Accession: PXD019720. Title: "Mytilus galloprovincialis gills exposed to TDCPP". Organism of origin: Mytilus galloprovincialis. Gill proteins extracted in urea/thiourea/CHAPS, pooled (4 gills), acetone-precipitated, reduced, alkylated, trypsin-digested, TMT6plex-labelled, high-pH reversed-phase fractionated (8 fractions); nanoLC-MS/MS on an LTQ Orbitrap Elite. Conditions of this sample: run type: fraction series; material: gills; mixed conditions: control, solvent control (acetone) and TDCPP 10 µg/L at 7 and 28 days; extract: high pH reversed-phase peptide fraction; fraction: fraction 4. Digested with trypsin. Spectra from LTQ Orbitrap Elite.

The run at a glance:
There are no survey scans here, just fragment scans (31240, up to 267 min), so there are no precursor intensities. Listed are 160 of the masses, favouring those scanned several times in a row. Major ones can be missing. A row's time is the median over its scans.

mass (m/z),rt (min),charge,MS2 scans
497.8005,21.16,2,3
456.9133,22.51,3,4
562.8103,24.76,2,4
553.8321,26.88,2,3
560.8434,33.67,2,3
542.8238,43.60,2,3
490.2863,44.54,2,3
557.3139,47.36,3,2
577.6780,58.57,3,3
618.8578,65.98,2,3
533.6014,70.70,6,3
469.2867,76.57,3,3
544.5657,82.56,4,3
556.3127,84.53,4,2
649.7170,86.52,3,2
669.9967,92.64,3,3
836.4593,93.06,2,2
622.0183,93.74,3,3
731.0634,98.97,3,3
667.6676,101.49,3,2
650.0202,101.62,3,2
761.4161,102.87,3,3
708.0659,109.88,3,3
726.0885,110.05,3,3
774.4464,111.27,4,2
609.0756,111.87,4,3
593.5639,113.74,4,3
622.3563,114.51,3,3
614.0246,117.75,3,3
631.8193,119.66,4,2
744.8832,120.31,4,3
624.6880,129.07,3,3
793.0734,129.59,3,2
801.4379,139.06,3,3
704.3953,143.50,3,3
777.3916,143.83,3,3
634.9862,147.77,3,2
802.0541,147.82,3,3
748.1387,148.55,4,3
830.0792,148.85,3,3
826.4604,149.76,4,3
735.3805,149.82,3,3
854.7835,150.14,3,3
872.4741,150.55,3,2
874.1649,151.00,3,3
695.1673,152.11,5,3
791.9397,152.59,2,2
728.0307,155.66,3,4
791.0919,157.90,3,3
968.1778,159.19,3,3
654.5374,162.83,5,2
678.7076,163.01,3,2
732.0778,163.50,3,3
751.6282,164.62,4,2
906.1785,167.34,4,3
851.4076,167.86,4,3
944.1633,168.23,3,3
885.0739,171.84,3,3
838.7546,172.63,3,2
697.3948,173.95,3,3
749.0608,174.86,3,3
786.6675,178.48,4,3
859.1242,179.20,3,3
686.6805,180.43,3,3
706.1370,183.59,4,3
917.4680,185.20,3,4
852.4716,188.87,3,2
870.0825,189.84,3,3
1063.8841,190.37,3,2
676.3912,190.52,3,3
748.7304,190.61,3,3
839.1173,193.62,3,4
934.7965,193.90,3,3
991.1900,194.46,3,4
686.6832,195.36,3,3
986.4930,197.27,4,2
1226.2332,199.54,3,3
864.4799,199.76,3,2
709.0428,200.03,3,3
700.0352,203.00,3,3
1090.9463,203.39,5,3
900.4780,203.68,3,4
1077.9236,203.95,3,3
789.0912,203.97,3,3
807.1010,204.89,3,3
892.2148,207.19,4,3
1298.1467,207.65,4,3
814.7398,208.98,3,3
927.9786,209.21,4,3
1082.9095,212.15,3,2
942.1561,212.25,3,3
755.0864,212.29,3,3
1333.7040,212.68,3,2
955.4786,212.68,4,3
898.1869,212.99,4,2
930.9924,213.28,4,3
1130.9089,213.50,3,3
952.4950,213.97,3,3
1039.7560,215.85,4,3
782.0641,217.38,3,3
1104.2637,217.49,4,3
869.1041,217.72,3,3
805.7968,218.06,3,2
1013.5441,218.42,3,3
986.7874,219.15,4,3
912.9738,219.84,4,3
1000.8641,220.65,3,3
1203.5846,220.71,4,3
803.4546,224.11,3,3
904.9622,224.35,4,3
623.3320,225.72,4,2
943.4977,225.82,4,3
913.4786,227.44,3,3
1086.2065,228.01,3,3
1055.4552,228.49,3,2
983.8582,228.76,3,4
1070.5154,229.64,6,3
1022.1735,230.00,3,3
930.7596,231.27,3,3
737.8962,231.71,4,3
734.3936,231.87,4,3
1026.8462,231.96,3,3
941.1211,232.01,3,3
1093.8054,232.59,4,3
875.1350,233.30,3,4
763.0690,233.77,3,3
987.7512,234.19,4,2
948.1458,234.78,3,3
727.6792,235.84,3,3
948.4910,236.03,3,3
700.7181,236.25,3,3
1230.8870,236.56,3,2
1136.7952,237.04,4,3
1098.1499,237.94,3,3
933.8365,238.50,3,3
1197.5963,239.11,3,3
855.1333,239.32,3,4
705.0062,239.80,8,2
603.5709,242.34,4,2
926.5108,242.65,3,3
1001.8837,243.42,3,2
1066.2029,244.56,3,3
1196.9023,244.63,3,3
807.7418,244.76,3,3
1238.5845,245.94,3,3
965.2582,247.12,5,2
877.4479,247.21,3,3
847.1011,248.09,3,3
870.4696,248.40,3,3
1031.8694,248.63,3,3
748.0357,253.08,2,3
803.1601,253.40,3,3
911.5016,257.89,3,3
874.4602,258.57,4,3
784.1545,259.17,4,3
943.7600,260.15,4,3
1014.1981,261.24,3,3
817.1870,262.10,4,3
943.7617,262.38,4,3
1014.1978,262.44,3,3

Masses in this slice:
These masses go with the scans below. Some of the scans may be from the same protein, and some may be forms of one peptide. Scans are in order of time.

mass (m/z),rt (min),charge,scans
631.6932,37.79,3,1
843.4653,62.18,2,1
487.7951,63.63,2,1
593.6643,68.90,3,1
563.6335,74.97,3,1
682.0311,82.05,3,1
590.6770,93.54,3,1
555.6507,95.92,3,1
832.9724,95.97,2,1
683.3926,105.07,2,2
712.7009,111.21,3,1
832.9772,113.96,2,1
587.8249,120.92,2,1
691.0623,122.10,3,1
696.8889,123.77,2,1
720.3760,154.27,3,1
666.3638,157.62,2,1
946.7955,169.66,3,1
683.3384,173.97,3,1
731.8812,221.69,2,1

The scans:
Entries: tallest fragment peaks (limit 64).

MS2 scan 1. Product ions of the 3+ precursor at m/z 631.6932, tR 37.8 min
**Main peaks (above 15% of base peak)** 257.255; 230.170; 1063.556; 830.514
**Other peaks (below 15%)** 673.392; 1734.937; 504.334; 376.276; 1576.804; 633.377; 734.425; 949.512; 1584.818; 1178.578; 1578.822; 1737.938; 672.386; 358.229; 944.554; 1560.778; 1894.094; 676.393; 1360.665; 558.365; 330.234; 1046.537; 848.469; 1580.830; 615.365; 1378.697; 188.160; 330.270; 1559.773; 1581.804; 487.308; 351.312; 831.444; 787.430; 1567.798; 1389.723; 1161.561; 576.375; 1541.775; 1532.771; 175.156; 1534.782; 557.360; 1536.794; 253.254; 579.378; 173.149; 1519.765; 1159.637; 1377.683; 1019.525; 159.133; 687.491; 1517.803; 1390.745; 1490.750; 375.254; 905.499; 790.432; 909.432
Likeliest peptide: [+229.1629]-QK[+229.1629]N[+0.9840]NTNTEQK[+229.1629] - 95%
Peak annotations: intact tag at 230.170, a1 at 330.234, b1 at 358.229, y1 at 376.276, y2-NH3 at 487.308, y2 at 504.334, y3-H2O at 615.365, y3 at 633.377, a2 at 687.491, y4 at 734.425, b3 at 830.514, y5-NH3 at 831.444, y5 at 848.469, b4 at 944.554, y6 at 949.512, y7-NH3 at 1046.537, y7 at 1063.556, b6 at 1159.637, y8-NH3 at 1161.561, y8 at 1178.578, b8 at 1389.723, b9 at 1517.803

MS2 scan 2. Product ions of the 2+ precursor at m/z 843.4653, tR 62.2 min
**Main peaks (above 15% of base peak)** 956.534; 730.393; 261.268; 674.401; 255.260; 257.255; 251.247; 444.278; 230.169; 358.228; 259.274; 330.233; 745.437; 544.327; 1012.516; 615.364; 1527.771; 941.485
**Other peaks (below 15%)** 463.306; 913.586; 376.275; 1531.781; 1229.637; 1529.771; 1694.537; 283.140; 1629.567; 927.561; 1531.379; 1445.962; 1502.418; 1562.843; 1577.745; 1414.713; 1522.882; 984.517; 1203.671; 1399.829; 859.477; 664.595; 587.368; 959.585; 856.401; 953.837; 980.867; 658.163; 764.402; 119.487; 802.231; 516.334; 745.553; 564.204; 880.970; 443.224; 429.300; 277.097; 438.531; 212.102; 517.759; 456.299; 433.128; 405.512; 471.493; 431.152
Likeliest peptide: [+229.1629]-QVSADPNAPNSK[+229.1629] - 99%
Peak annotations: intact tag at 230.169, int. PNA at 283.140, a1 at 330.233, b1 at 358.228, y1 at 376.275, a2 at 429.300, y2 at 463.306, a3 at 516.334, b3 at 544.327, a4 at 587.368, b4 at 615.364, y4 at 674.401, b5 at 730.393, y5 at 745.437, y6 at 859.477, b7 at 941.485, y7 at 956.534, b8 at 1012.516, y10 at 1229.637

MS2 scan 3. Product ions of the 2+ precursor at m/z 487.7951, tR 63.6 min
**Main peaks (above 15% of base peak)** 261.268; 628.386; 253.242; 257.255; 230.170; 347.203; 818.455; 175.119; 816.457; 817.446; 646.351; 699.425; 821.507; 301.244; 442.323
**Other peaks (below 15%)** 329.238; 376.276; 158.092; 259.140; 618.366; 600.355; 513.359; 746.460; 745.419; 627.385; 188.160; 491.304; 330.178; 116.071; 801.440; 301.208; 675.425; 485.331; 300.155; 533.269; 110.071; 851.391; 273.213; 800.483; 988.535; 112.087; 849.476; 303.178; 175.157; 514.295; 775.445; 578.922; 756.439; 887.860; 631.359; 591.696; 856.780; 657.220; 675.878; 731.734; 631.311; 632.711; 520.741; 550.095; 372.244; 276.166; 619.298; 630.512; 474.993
Likeliest peptide: [+229.1629]-VLADATR - 85%; none of these - 15%
Peak annotations: R-NH3 immonium at 112.087, y1-NH3 at 158.092, y1 at 175.119, intact tag at 230.170, y2-NH3 at 259.140, y2 at 276.166, int. LAD at 300.155, a1 at 301.244, b1 at 329.238, y3-NH3 at 330.178, y3 at 347.203, b2 at 442.323, b3 at 513.359, y5 at 533.269, b4 at 628.386, y6 at 646.351, b5 at 699.425

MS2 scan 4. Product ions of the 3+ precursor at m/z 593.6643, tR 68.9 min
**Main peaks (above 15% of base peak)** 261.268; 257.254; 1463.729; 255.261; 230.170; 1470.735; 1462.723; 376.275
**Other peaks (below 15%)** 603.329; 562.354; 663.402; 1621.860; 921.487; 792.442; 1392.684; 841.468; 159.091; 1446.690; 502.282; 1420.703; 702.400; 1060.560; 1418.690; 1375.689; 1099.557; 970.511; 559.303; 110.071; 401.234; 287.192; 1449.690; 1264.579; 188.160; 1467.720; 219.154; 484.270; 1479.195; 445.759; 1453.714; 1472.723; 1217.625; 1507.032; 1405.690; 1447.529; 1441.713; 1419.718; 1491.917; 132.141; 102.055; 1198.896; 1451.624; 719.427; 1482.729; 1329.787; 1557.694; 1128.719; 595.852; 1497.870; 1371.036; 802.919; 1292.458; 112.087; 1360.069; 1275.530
Likeliest peptide: [+229.1629]-GNTTVREETWK[+229.1629] - 99%
Peak annotations: E immonium at 102.055, R-NH3 immonium at 112.087, W immonium at 159.091, intact tag at 230.170, b1 at 287.192, y1 at 376.275, b2 at 401.234, b3-H2O at 484.270, b3 at 502.282, y2 at 562.354, b4 at 603.329, y3 at 663.402, b5 at 702.400, y4 at 792.442, b6-NH3 at 841.468, y5 at 921.487, b7-NH3 at 970.511, y6-NH3 at 1060.560, b8-NH3 at 1099.557, b9 at 1217.625

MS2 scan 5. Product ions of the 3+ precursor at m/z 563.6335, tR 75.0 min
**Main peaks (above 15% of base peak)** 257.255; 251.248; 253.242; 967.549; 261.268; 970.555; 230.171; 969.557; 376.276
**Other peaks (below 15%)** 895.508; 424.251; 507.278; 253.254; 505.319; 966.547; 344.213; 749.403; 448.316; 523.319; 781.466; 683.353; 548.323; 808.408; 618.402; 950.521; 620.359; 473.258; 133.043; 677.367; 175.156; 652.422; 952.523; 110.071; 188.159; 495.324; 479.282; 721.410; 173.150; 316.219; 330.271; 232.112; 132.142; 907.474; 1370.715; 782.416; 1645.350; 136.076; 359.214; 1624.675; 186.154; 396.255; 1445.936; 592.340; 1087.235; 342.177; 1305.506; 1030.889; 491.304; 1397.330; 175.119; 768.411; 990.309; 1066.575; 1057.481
Likeliest peptide: [+229.1629]-GHVC[+57.0215]VVMEGDK[+229.1629] - 90%
Peak annotations: H immonium at 110.071, C(cam) immonium at 133.043, intact tag at 230.171, b4^2 at 342.177, y1 at 376.276, a2 at 396.255, b2 at 424.251, y2 at 491.304, a3 at 495.324, b3 at 523.319, y3 at 548.323, y4 at 677.367, b4 at 683.353, b5 at 782.416, y5 at 808.408, y6 at 907.474

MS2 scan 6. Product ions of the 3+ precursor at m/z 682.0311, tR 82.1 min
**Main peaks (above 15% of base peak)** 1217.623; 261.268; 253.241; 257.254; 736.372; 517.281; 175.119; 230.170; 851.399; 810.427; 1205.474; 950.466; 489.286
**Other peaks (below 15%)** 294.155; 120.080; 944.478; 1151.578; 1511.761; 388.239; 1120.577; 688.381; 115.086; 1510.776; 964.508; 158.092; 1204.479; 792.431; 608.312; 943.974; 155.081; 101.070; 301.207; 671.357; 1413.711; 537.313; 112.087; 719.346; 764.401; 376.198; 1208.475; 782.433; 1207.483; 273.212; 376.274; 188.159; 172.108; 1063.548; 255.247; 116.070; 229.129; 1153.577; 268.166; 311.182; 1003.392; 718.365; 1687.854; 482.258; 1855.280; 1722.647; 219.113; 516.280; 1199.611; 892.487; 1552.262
Likeliest peptide: [+229.1629]-ASEPGRPGLVDQSQFAR - 99%
Peak annotations: Q immonium at 101.070, R-NH3 immonium at 112.087, F immonium at 120.080, int. PG at 155.081, y1-NH3 at 158.092, y1 at 175.119, int. FA at 219.113, y2-NH3 at 229.129, intact tag at 230.170, int. PGL at 268.166, a1 at 273.212, b1 at 301.207, int. PGR at 311.182, y3-NH3 at 376.198, b2 at 388.239, b8-H2O^2 at 482.258, a3 at 489.286, b3 at 517.281, y5 at 608.312, b5 at 671.357, y6-H2O at 718.365, y6-NH3 at 719.346, y6 at 736.372, y14^2 at 764.401, b6-NH3 at 810.427, y7 at 851.399, y8 at 950.466, b8-NH3 at 964.508, y9 at 1063.548, y10 at 1120.577, y11-H2O at 1199.611, y11 at 1217.623, y13-NH3 at 1413.711, y14-NH3 at 1510.776

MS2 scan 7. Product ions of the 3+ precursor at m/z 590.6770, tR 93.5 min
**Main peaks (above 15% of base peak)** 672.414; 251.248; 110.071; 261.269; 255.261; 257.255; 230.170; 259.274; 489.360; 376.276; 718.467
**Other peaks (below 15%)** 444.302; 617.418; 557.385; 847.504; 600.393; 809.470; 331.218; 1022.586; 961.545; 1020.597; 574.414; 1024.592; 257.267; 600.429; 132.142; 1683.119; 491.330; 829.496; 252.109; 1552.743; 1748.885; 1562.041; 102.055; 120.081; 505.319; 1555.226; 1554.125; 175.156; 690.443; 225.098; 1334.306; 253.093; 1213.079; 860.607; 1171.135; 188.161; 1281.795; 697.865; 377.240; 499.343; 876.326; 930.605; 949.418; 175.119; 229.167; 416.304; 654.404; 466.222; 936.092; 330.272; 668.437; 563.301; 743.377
Likeliest peptide: [+229.1629]-TLLDHNETQLK[+229.1629] - 99%
Peak annotations: E immonium at 102.055, H immonium at 110.071, int. DH-CO at 225.098, intact tag at 230.170, int. HN at 252.109, int. DH at 253.093, b1 at 331.218, y1 at 376.276, a2 at 416.304, b2 at 444.302, y2 at 489.360, b3 at 557.385, y3-NH3 at 600.393, y3 at 617.418, b4-H2O at 654.404, b4 at 672.414, y4 at 718.467, b5 at 809.470, y5-H2O at 829.496, y5 at 847.504, y6 at 961.545

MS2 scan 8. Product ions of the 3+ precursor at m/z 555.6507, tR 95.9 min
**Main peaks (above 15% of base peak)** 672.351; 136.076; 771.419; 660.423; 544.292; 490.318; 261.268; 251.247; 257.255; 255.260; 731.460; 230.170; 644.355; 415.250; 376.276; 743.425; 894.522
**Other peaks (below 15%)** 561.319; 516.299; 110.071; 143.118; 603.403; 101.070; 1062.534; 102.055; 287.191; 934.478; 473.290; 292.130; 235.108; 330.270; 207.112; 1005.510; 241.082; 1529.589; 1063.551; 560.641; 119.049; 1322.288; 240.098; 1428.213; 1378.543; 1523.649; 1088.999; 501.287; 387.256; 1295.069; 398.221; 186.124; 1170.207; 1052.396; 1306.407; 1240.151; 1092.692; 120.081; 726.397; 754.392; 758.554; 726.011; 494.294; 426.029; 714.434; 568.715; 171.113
Likeliest peptide: [+229.1629]-GQEQVYAGLNK[+229.1629] - 99%
Peak annotations: Q immonium at 101.070, E immonium at 102.055, Y immonium at 136.076, int. GL-CO at 143.118, int. GL at 171.113, int. YA-CO at 207.112, intact tag at 230.170, int. YA at 235.108, b1 at 287.191, int. YAG at 292.130, y1 at 376.276, a2 at 387.256, b2-NH3 at 398.221, b2 at 415.250, y2-NH3 at 473.290, y2 at 490.318, a3 at 516.299, b3 at 544.292, y3 at 603.403, a4 at 644.355, y4 at 660.423, b4 at 672.351, y5-NH3 at 714.434, y5 at 731.460, a5 at 743.425, b5-NH3 at 754.392, b5 at 771.419, y6 at 894.522, b6 at 934.478, b7 at 1005.510, b8 at 1062.534

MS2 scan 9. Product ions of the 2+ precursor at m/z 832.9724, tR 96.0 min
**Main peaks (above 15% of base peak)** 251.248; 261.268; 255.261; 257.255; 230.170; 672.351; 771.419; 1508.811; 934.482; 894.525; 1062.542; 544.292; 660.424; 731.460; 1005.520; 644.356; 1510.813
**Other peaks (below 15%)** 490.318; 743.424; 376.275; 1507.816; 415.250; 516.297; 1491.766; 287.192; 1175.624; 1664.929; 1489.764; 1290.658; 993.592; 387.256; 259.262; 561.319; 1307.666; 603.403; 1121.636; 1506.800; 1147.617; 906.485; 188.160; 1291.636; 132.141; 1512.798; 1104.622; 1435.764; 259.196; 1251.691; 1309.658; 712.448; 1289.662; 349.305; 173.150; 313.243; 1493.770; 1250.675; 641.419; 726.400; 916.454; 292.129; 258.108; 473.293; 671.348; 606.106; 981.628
Same neutral mass as scan 8, at another charge and at about the same time. Recurring here: scan 8's b7, b8, y1, y2, y3, y4, y5 and y6.
Likeliest peptide: [+229.1629]-GQEQVYAGLNK[+229.1629] - 99%
Peak annotations: intact tag at 230.170, a1 at 259.196, b1 at 287.192, int. YAG at 292.129, y1 at 376.275, a2 at 387.256, b2 at 415.250, y2-NH3 at 473.293, y2 at 490.318, a3 at 516.297, b3 at 544.292, y3 at 603.403, a4 at 644.356, y4 at 660.424, b4 at 672.351, y5 at 731.460, a5 at 743.424, b5 at 771.419, y6 at 894.525, a6 at 906.485, b6 at 934.482, y7 at 993.592, b7 at 1005.520, b8 at 1062.542, y8-NH3 at 1104.622, b9 at 1175.624, b10 at 1289.662, prec at 1664.929

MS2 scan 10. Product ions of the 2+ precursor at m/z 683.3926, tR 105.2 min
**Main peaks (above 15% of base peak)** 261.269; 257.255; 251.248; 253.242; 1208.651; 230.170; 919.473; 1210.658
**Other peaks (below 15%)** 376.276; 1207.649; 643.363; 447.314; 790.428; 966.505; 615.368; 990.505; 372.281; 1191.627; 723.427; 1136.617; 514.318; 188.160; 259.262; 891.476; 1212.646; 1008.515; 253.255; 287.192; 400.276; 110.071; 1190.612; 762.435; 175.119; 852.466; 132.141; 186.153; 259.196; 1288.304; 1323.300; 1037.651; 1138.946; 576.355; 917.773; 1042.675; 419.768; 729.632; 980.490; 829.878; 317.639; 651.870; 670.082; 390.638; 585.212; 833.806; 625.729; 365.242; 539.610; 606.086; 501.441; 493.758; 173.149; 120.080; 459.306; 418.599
Likeliest peptide: [+229.1629]-GLNEFEAK[+229.1629] - 99%
Peak annotations: F immonium at 120.080, intact tag at 230.170, a1 at 259.196, b1 at 287.192, a2 at 372.281, y1 at 376.276, b2 at 400.276, y2 at 447.314, b3 at 514.318, y3 at 576.355, a4 at 615.368, b4 at 643.363, y4 at 723.427, a5 at 762.435, b5 at 790.428, y5 at 852.466, a6 at 891.476, b6 at 919.473, y6 at 966.505, b7 at 990.505

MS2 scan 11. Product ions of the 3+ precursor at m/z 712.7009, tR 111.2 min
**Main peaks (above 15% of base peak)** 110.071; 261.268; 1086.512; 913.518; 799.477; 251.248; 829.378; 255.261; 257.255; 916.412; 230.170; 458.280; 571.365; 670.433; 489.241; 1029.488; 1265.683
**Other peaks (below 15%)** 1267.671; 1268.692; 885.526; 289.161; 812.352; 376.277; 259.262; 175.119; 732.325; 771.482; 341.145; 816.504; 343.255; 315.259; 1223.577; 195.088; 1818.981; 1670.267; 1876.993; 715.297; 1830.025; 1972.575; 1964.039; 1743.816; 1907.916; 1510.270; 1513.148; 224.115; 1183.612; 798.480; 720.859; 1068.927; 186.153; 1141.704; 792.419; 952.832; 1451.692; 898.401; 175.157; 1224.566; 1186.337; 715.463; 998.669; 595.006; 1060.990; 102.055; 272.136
Likeliest peptide: [+229.1629]-IDIVENHGLSPQDAENR - 99%
Peak annotations: E immonium at 102.055, H immonium at 110.071, y1 at 175.119, int. HG at 195.088, intact tag at 230.170, y2-NH3 at 272.136, y2 at 289.161, a1 at 315.259, int. PQD at 341.145, b1 at 343.255, b2 at 458.280, y4 at 489.241, b3 at 571.365, b4 at 670.433, y6-NH3 at 715.297, y6 at 732.325, a5 at 771.482, b5 at 799.477, y7-NH3 at 812.352, y7 at 829.378, a6 at 885.526, y8-H2O at 898.401, b6 at 913.518, y8 at 916.412, y9 at 1029.488, y10 at 1086.512, y11 at 1223.577

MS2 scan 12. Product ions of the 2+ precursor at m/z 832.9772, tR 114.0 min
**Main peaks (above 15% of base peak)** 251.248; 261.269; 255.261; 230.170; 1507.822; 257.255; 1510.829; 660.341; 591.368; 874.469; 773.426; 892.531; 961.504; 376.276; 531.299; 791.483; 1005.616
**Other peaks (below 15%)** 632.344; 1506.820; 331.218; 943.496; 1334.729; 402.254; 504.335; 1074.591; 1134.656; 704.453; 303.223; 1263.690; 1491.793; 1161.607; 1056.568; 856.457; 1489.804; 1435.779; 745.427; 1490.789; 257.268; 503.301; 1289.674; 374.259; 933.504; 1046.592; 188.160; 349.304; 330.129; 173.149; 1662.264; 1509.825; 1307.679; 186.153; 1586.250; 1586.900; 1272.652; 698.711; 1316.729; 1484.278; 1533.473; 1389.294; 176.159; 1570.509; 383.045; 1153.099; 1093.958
Likeliest peptide: [+229.1629]-TAEELTSLSQK[+229.1629] - 99%
Peak annotations: intact tag at 230.170, a1 at 303.223, int. AEE at 330.129, b1 at 331.218, a2 at 374.259, y1 at 376.276, b2 at 402.254, y2 at 504.335, b3 at 531.299, y3 at 591.368, y9^2 at 632.344, b4 at 660.341, y4 at 704.453, a5 at 745.427, b5 at 773.426, y5 at 791.483, b6-H2O at 856.457, b6 at 874.469, y6 at 892.531, a7 at 933.504, b7-H2O at 943.496, b7 at 961.504, y7 at 1005.616, a8 at 1046.592, b8-H2O at 1056.568, b8 at 1074.591, y8 at 1134.656, b9 at 1161.607, y9 at 1263.690, b10-NH3 at 1272.652, b10 at 1289.674, y10-H2O at 1316.729, y10 at 1334.729

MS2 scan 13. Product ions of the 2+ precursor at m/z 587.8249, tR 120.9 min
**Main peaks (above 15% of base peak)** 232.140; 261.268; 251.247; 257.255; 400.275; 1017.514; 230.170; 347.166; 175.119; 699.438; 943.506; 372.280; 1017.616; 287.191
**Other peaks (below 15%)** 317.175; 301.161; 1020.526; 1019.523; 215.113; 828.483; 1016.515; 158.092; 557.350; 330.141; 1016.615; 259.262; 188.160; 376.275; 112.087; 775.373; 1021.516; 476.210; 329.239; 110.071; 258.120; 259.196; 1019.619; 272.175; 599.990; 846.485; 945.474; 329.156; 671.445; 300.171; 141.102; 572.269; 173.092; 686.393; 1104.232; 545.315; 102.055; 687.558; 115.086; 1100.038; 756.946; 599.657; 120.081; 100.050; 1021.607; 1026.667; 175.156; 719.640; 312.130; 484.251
Likeliest peptide: [+229.1629]-GIWLEN[+0.9840]GR - 99%
Peak annotations: E immonium at 102.055, R-NH3 immonium at 112.087, y1-NH3 at 158.092, y1 at 175.119, y2-NH3 at 215.113, intact tag at 230.170, y2 at 232.140, a1 at 259.196, b1 at 287.191, y3-H2O at 329.156, y3-NH3 at 330.141, y3 at 347.166, a2 at 372.280, b2 at 400.275, y4 at 476.210, y5-NH3 at 572.269, a4 at 671.445, b4 at 699.438, y6 at 775.373, b5 at 828.483, b6 at 943.506

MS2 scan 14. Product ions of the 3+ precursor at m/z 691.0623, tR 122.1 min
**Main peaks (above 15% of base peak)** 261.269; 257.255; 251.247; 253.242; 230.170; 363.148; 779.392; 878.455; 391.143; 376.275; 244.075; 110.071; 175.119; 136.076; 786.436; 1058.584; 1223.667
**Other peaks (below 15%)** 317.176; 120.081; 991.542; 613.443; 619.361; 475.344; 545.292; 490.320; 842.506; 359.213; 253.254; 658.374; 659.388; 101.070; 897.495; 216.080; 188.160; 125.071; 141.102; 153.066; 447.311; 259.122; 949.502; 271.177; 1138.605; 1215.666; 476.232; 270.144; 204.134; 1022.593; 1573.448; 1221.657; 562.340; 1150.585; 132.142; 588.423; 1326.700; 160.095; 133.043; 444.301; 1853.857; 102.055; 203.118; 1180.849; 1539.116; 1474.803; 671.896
Likeliest peptide: [+229.1629]-TLREQGVTDNDVLLLR - 90%
Peak annotations: Q immonium at 101.070, E immonium at 102.055, y1 at 175.119, intact tag at 230.170, y2-NH3 at 271.177, b2 at 444.301, y5 at 613.443, y7 at 842.506, b6-NH3 at 897.495, y9 at 1058.584

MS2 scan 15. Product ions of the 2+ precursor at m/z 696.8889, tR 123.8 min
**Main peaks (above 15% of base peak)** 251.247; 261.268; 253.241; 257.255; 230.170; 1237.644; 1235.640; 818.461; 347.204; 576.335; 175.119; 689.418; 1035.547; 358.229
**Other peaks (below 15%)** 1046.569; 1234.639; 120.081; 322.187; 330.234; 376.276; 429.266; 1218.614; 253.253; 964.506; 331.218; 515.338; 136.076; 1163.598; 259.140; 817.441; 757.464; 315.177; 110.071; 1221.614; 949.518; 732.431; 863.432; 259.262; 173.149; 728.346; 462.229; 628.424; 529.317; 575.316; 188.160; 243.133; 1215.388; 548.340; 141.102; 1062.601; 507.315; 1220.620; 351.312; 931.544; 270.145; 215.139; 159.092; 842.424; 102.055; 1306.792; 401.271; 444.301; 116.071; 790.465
Likeliest peptide: [+229.1629]-QAFLEIDATR - 99%
Peak annotations: E immonium at 102.055, F immonium at 120.081, y1 at 175.119, intact tag at 230.170, y2-NH3 at 259.140, a1 at 330.234, y3 at 347.204, b1 at 358.229, a2 at 401.271, b2 at 429.266, y4 at 462.229, a3 at 548.340, y5 at 575.316, b3 at 576.335, b4 at 689.418, a5 at 790.465, y7 at 817.441, b5 at 818.461, b6 at 931.544, y8 at 964.506, y9 at 1035.547, b7 at 1046.569

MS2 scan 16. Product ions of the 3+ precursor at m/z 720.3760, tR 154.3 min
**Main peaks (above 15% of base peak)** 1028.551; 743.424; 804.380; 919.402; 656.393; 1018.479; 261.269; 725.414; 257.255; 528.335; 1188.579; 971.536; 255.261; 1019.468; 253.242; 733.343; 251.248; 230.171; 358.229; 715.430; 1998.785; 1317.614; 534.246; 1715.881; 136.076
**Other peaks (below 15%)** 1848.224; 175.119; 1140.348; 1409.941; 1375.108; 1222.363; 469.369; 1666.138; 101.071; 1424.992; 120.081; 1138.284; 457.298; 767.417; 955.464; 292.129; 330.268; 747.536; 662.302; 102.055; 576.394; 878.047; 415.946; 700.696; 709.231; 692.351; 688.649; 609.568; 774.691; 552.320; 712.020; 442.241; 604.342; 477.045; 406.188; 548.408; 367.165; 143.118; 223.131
Likeliest peptide: [+229.1629]-QVAQSVEGIVDAAQQAC[+57.0215]R - 99%
Peak annotations: Q immonium at 101.071, E immonium at 102.055, y1 at 175.119, intact tag at 230.171, b1 at 358.229, y3 at 406.188, b2 at 457.298, b3 at 528.335, y4 at 534.246, b4 at 656.393, y5 at 662.302, a5 at 715.430, b5-H2O at 725.414, y6 at 733.343, b5 at 743.424, y7 at 804.380, y8 at 919.402, b7 at 971.536, y9 at 1018.479, b8 at 1028.551, y11 at 1188.579, y12 at 1317.614

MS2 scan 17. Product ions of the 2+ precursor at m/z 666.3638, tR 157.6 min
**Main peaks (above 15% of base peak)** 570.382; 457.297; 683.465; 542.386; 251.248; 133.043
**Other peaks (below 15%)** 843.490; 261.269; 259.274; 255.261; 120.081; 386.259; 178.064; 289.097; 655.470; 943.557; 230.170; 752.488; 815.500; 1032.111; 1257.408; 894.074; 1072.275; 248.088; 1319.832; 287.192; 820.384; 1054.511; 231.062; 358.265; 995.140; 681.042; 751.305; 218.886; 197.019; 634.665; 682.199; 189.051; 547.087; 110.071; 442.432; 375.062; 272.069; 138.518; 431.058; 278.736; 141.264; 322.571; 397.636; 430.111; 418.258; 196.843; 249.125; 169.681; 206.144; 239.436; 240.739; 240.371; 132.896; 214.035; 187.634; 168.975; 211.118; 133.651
Likeliest peptide: [+229.1629]-GVALIC[+57.0215]QLND - 99%
Peak annotations: C(cam) immonium at 133.043, intact tag at 230.170, y2-NH3 at 231.062, y2 at 248.088, b1 at 287.192, int. C[+57.0215]Q at 289.097, a2 at 358.265, b2 at 386.259, b3 at 457.297, a4 at 542.386, b4 at 570.382, a5 at 655.470, b5 at 683.465, a6 at 815.500, b6 at 843.490

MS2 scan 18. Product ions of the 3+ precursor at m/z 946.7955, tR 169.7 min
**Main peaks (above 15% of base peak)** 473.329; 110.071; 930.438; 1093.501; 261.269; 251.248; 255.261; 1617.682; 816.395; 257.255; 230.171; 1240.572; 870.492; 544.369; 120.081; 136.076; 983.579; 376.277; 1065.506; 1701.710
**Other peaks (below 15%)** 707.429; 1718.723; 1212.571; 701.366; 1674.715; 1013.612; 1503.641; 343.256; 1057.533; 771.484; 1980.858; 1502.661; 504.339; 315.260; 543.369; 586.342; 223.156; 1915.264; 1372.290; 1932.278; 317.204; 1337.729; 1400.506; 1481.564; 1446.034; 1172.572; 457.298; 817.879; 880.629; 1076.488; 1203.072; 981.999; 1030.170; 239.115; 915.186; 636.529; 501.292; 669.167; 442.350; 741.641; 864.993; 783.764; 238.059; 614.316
Likeliest peptide: [+229.1629]-INEDDNYFFDDTHLYYAPK[+229.1629] - 99%
Peak annotations: H immonium at 110.071, F immonium at 120.081, Y immonium at 136.076, intact tag at 230.171, int. TH at 239.115, a1 at 315.260, b1 at 343.256, y1 at 376.277, b2 at 457.298, y2 at 473.329, y3 at 544.369, b3 at 586.342, b4 at 701.366, y4 at 707.429, b5 at 816.395, y5 at 870.492, b6 at 930.438, y6 at 983.579, a7 at 1065.506, b7 at 1093.501, a8 at 1212.571, b8 at 1240.572, b10 at 1502.661, b11 at 1617.682, b12-NH3 at 1701.710

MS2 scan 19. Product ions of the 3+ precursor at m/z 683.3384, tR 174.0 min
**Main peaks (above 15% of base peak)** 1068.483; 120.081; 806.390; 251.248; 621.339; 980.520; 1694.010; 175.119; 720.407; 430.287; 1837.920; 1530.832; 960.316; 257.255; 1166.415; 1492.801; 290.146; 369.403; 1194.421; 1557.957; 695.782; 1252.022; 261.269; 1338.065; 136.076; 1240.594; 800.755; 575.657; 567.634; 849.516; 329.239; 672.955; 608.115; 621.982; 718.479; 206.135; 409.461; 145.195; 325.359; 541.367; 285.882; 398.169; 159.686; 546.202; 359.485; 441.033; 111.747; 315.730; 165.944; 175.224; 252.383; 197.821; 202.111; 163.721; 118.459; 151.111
Likeliest peptide: [+229.1629]-VTTC[+57.0215]DFDPYVVEFAR - 99%
Peak annotations: F immonium at 120.081, Y immonium at 136.076, y1 at 175.119, b1 at 329.239, b2 at 430.287, y5 at 621.339, y6 at 720.407, b5 at 806.390, y8 at 980.520, b7 at 1068.483

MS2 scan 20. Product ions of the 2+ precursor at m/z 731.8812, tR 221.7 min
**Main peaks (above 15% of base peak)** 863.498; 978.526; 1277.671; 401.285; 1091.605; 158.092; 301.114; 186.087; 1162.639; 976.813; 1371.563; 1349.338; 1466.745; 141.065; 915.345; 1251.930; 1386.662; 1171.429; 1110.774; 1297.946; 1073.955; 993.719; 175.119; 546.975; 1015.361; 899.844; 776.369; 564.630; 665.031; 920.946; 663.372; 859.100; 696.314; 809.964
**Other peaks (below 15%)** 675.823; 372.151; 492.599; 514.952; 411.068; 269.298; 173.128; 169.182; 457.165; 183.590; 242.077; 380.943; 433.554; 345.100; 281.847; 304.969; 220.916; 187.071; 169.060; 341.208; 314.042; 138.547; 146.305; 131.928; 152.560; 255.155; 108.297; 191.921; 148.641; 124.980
Likeliest peptide: NADALDSLFDLIR - 99%
Peak annotations: a2 at 158.092, b2-NH3 at 169.060, y1 at 175.119, b2 at 186.087, int. AD at 187.071, b3 at 301.114, b4 at 372.151, y3 at 401.285, y7 at 863.498, y8 at 978.526, y9 at 1091.605, y10 at 1162.639, y11 at 1277.671

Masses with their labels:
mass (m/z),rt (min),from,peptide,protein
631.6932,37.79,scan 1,[+229.1629]-QK[+229.1629]N[+0.9840]NTNTEQK[+229.1629],Beta/gamma crystallin 'Greek key' domain-containing protein (A0A8B6BM26)
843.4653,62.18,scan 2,[+229.1629]-QVSADPNAPNSK[+229.1629],Talin (A0A8B6F0P5)
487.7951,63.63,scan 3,[+229.1629]-VLADATR,Talin (A0A8B6F0P5)
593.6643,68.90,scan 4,[+229.1629]-GNTTVREETWK[+229.1629],Beta/gamma crystallin 'Greek key' domain-containing protein (A0A8B6BM26)
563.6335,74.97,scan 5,[+229.1629]-GHVC[+57.0215]VVMEGDK[+229.1629],Beta/gamma crystallin 'Greek key' domain-containing protein (A0A8B6BM26)
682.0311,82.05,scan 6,[+229.1629]-ASEPGRPGLVDQSQFAR,Talin (A0A8B6F0P5)
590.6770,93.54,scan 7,[+229.1629]-TLLDHNETQLK[+229.1629],EF-hand domain-containing protein (A0A8B6FAA7)
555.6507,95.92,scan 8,[+229.1629]-GQEQVYAGLNK[+229.1629],"Trifunctional enzyme subunit alpha, mitochondrial (A0A8B6CMG1)"
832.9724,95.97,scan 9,[+229.1629]-GQEQVYAGLNK[+229.1629],"Trifunctional enzyme subunit alpha, mitochondrial (A0A8B6CMG1)"
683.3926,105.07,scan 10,[+229.1629]-GLNEFEAK[+229.1629],Talin (A0A8B6F0P5)
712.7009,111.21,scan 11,[+229.1629]-IDIVENHGLSPQDAENR,EF-hand domain-containing protein (A0A8B6FAA7)
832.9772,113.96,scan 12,[+229.1629]-TAEELTSLSQK[+229.1629],"Trifunctional enzyme subunit alpha, mitochondrial (A0A8B6CMG1)"
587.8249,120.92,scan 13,[+229.1629]-GIWLEN[+0.9840]GR,Talin (A0A8B6F0P5)
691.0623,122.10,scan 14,[+229.1629]-TLREQGVTDNDVLLLR,Talin (A0A8B6F0P5)
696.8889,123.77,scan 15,[+229.1629]-QAFLEIDATR,EF-hand domain-containing protein (A0A8B6FAA7)
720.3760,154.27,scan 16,[+229.1629]-QVAQSVEGIVDAAQQAC[+57.0215]R,Talin (A0A8B6F0P5)
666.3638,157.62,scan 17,[+229.1629]-GVALIC[+57.0215]QLND,Uncharacterized protein (A0A8B6C383)
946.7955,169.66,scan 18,[+229.1629]-INEDDNYFFDDTHLYYAPK[+229.1629],Uncharacterized protein (A0A8B6C383)
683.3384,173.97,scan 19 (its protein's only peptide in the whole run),[+229.1629]-VTTC[+57.0215]DFDPYVVEFAR,Uncharacterized protein (A0A8B6E6J3) (rests on one peptide)
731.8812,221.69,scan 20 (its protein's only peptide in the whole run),NADALDSLFDLIR,"Solute carrier family 1 (Glial high affinity glutamate transporter), member 3 (A0A8B6GLD9) (rests on one peptide)"

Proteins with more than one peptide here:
- Scans 1, 4 and 5: 3 peptides of Beta/gamma crystallin 'Greek key' domain-containing protein (MGAL_10B016810, A0A8B6BM26). These scans cover residues 62-72, 226-235 and 300-310 of its 372 residues.
- Scans 2, 3, 6, 10, 13, 14 and 16: 7 peptides of Talin (MGAL_10B081162, A0A8B6F0P5). These scans cover residues 63-70, 182-197, 294-301, 756-773, 1143-1149, 1334-1345 and 1466-1482 of its 1510 residues.
- Scans 7, 11 and 15: 3 peptides of EF-hand domain-containing protein (MGAL_10B021726, A0A8B6FAA7). These scans cover residues 429-438, 965-975 and 1087-1103 of its 1535 residues.
- Scans 8, 9 and 12: 2 peptides of Trifunctional enzyme subunit alpha, mitochondrial (MGAL_10B033388, A0A8B6CMG1). These scans cover residues 111-121 and 401-411 of its 764 residues.
- Scans 17 and 18: 2 peptides of Uncharacterized protein (MGAL_10B081893, A0A8B6C383). These scans cover residues 160-178 and 508-517 of its 517 residues.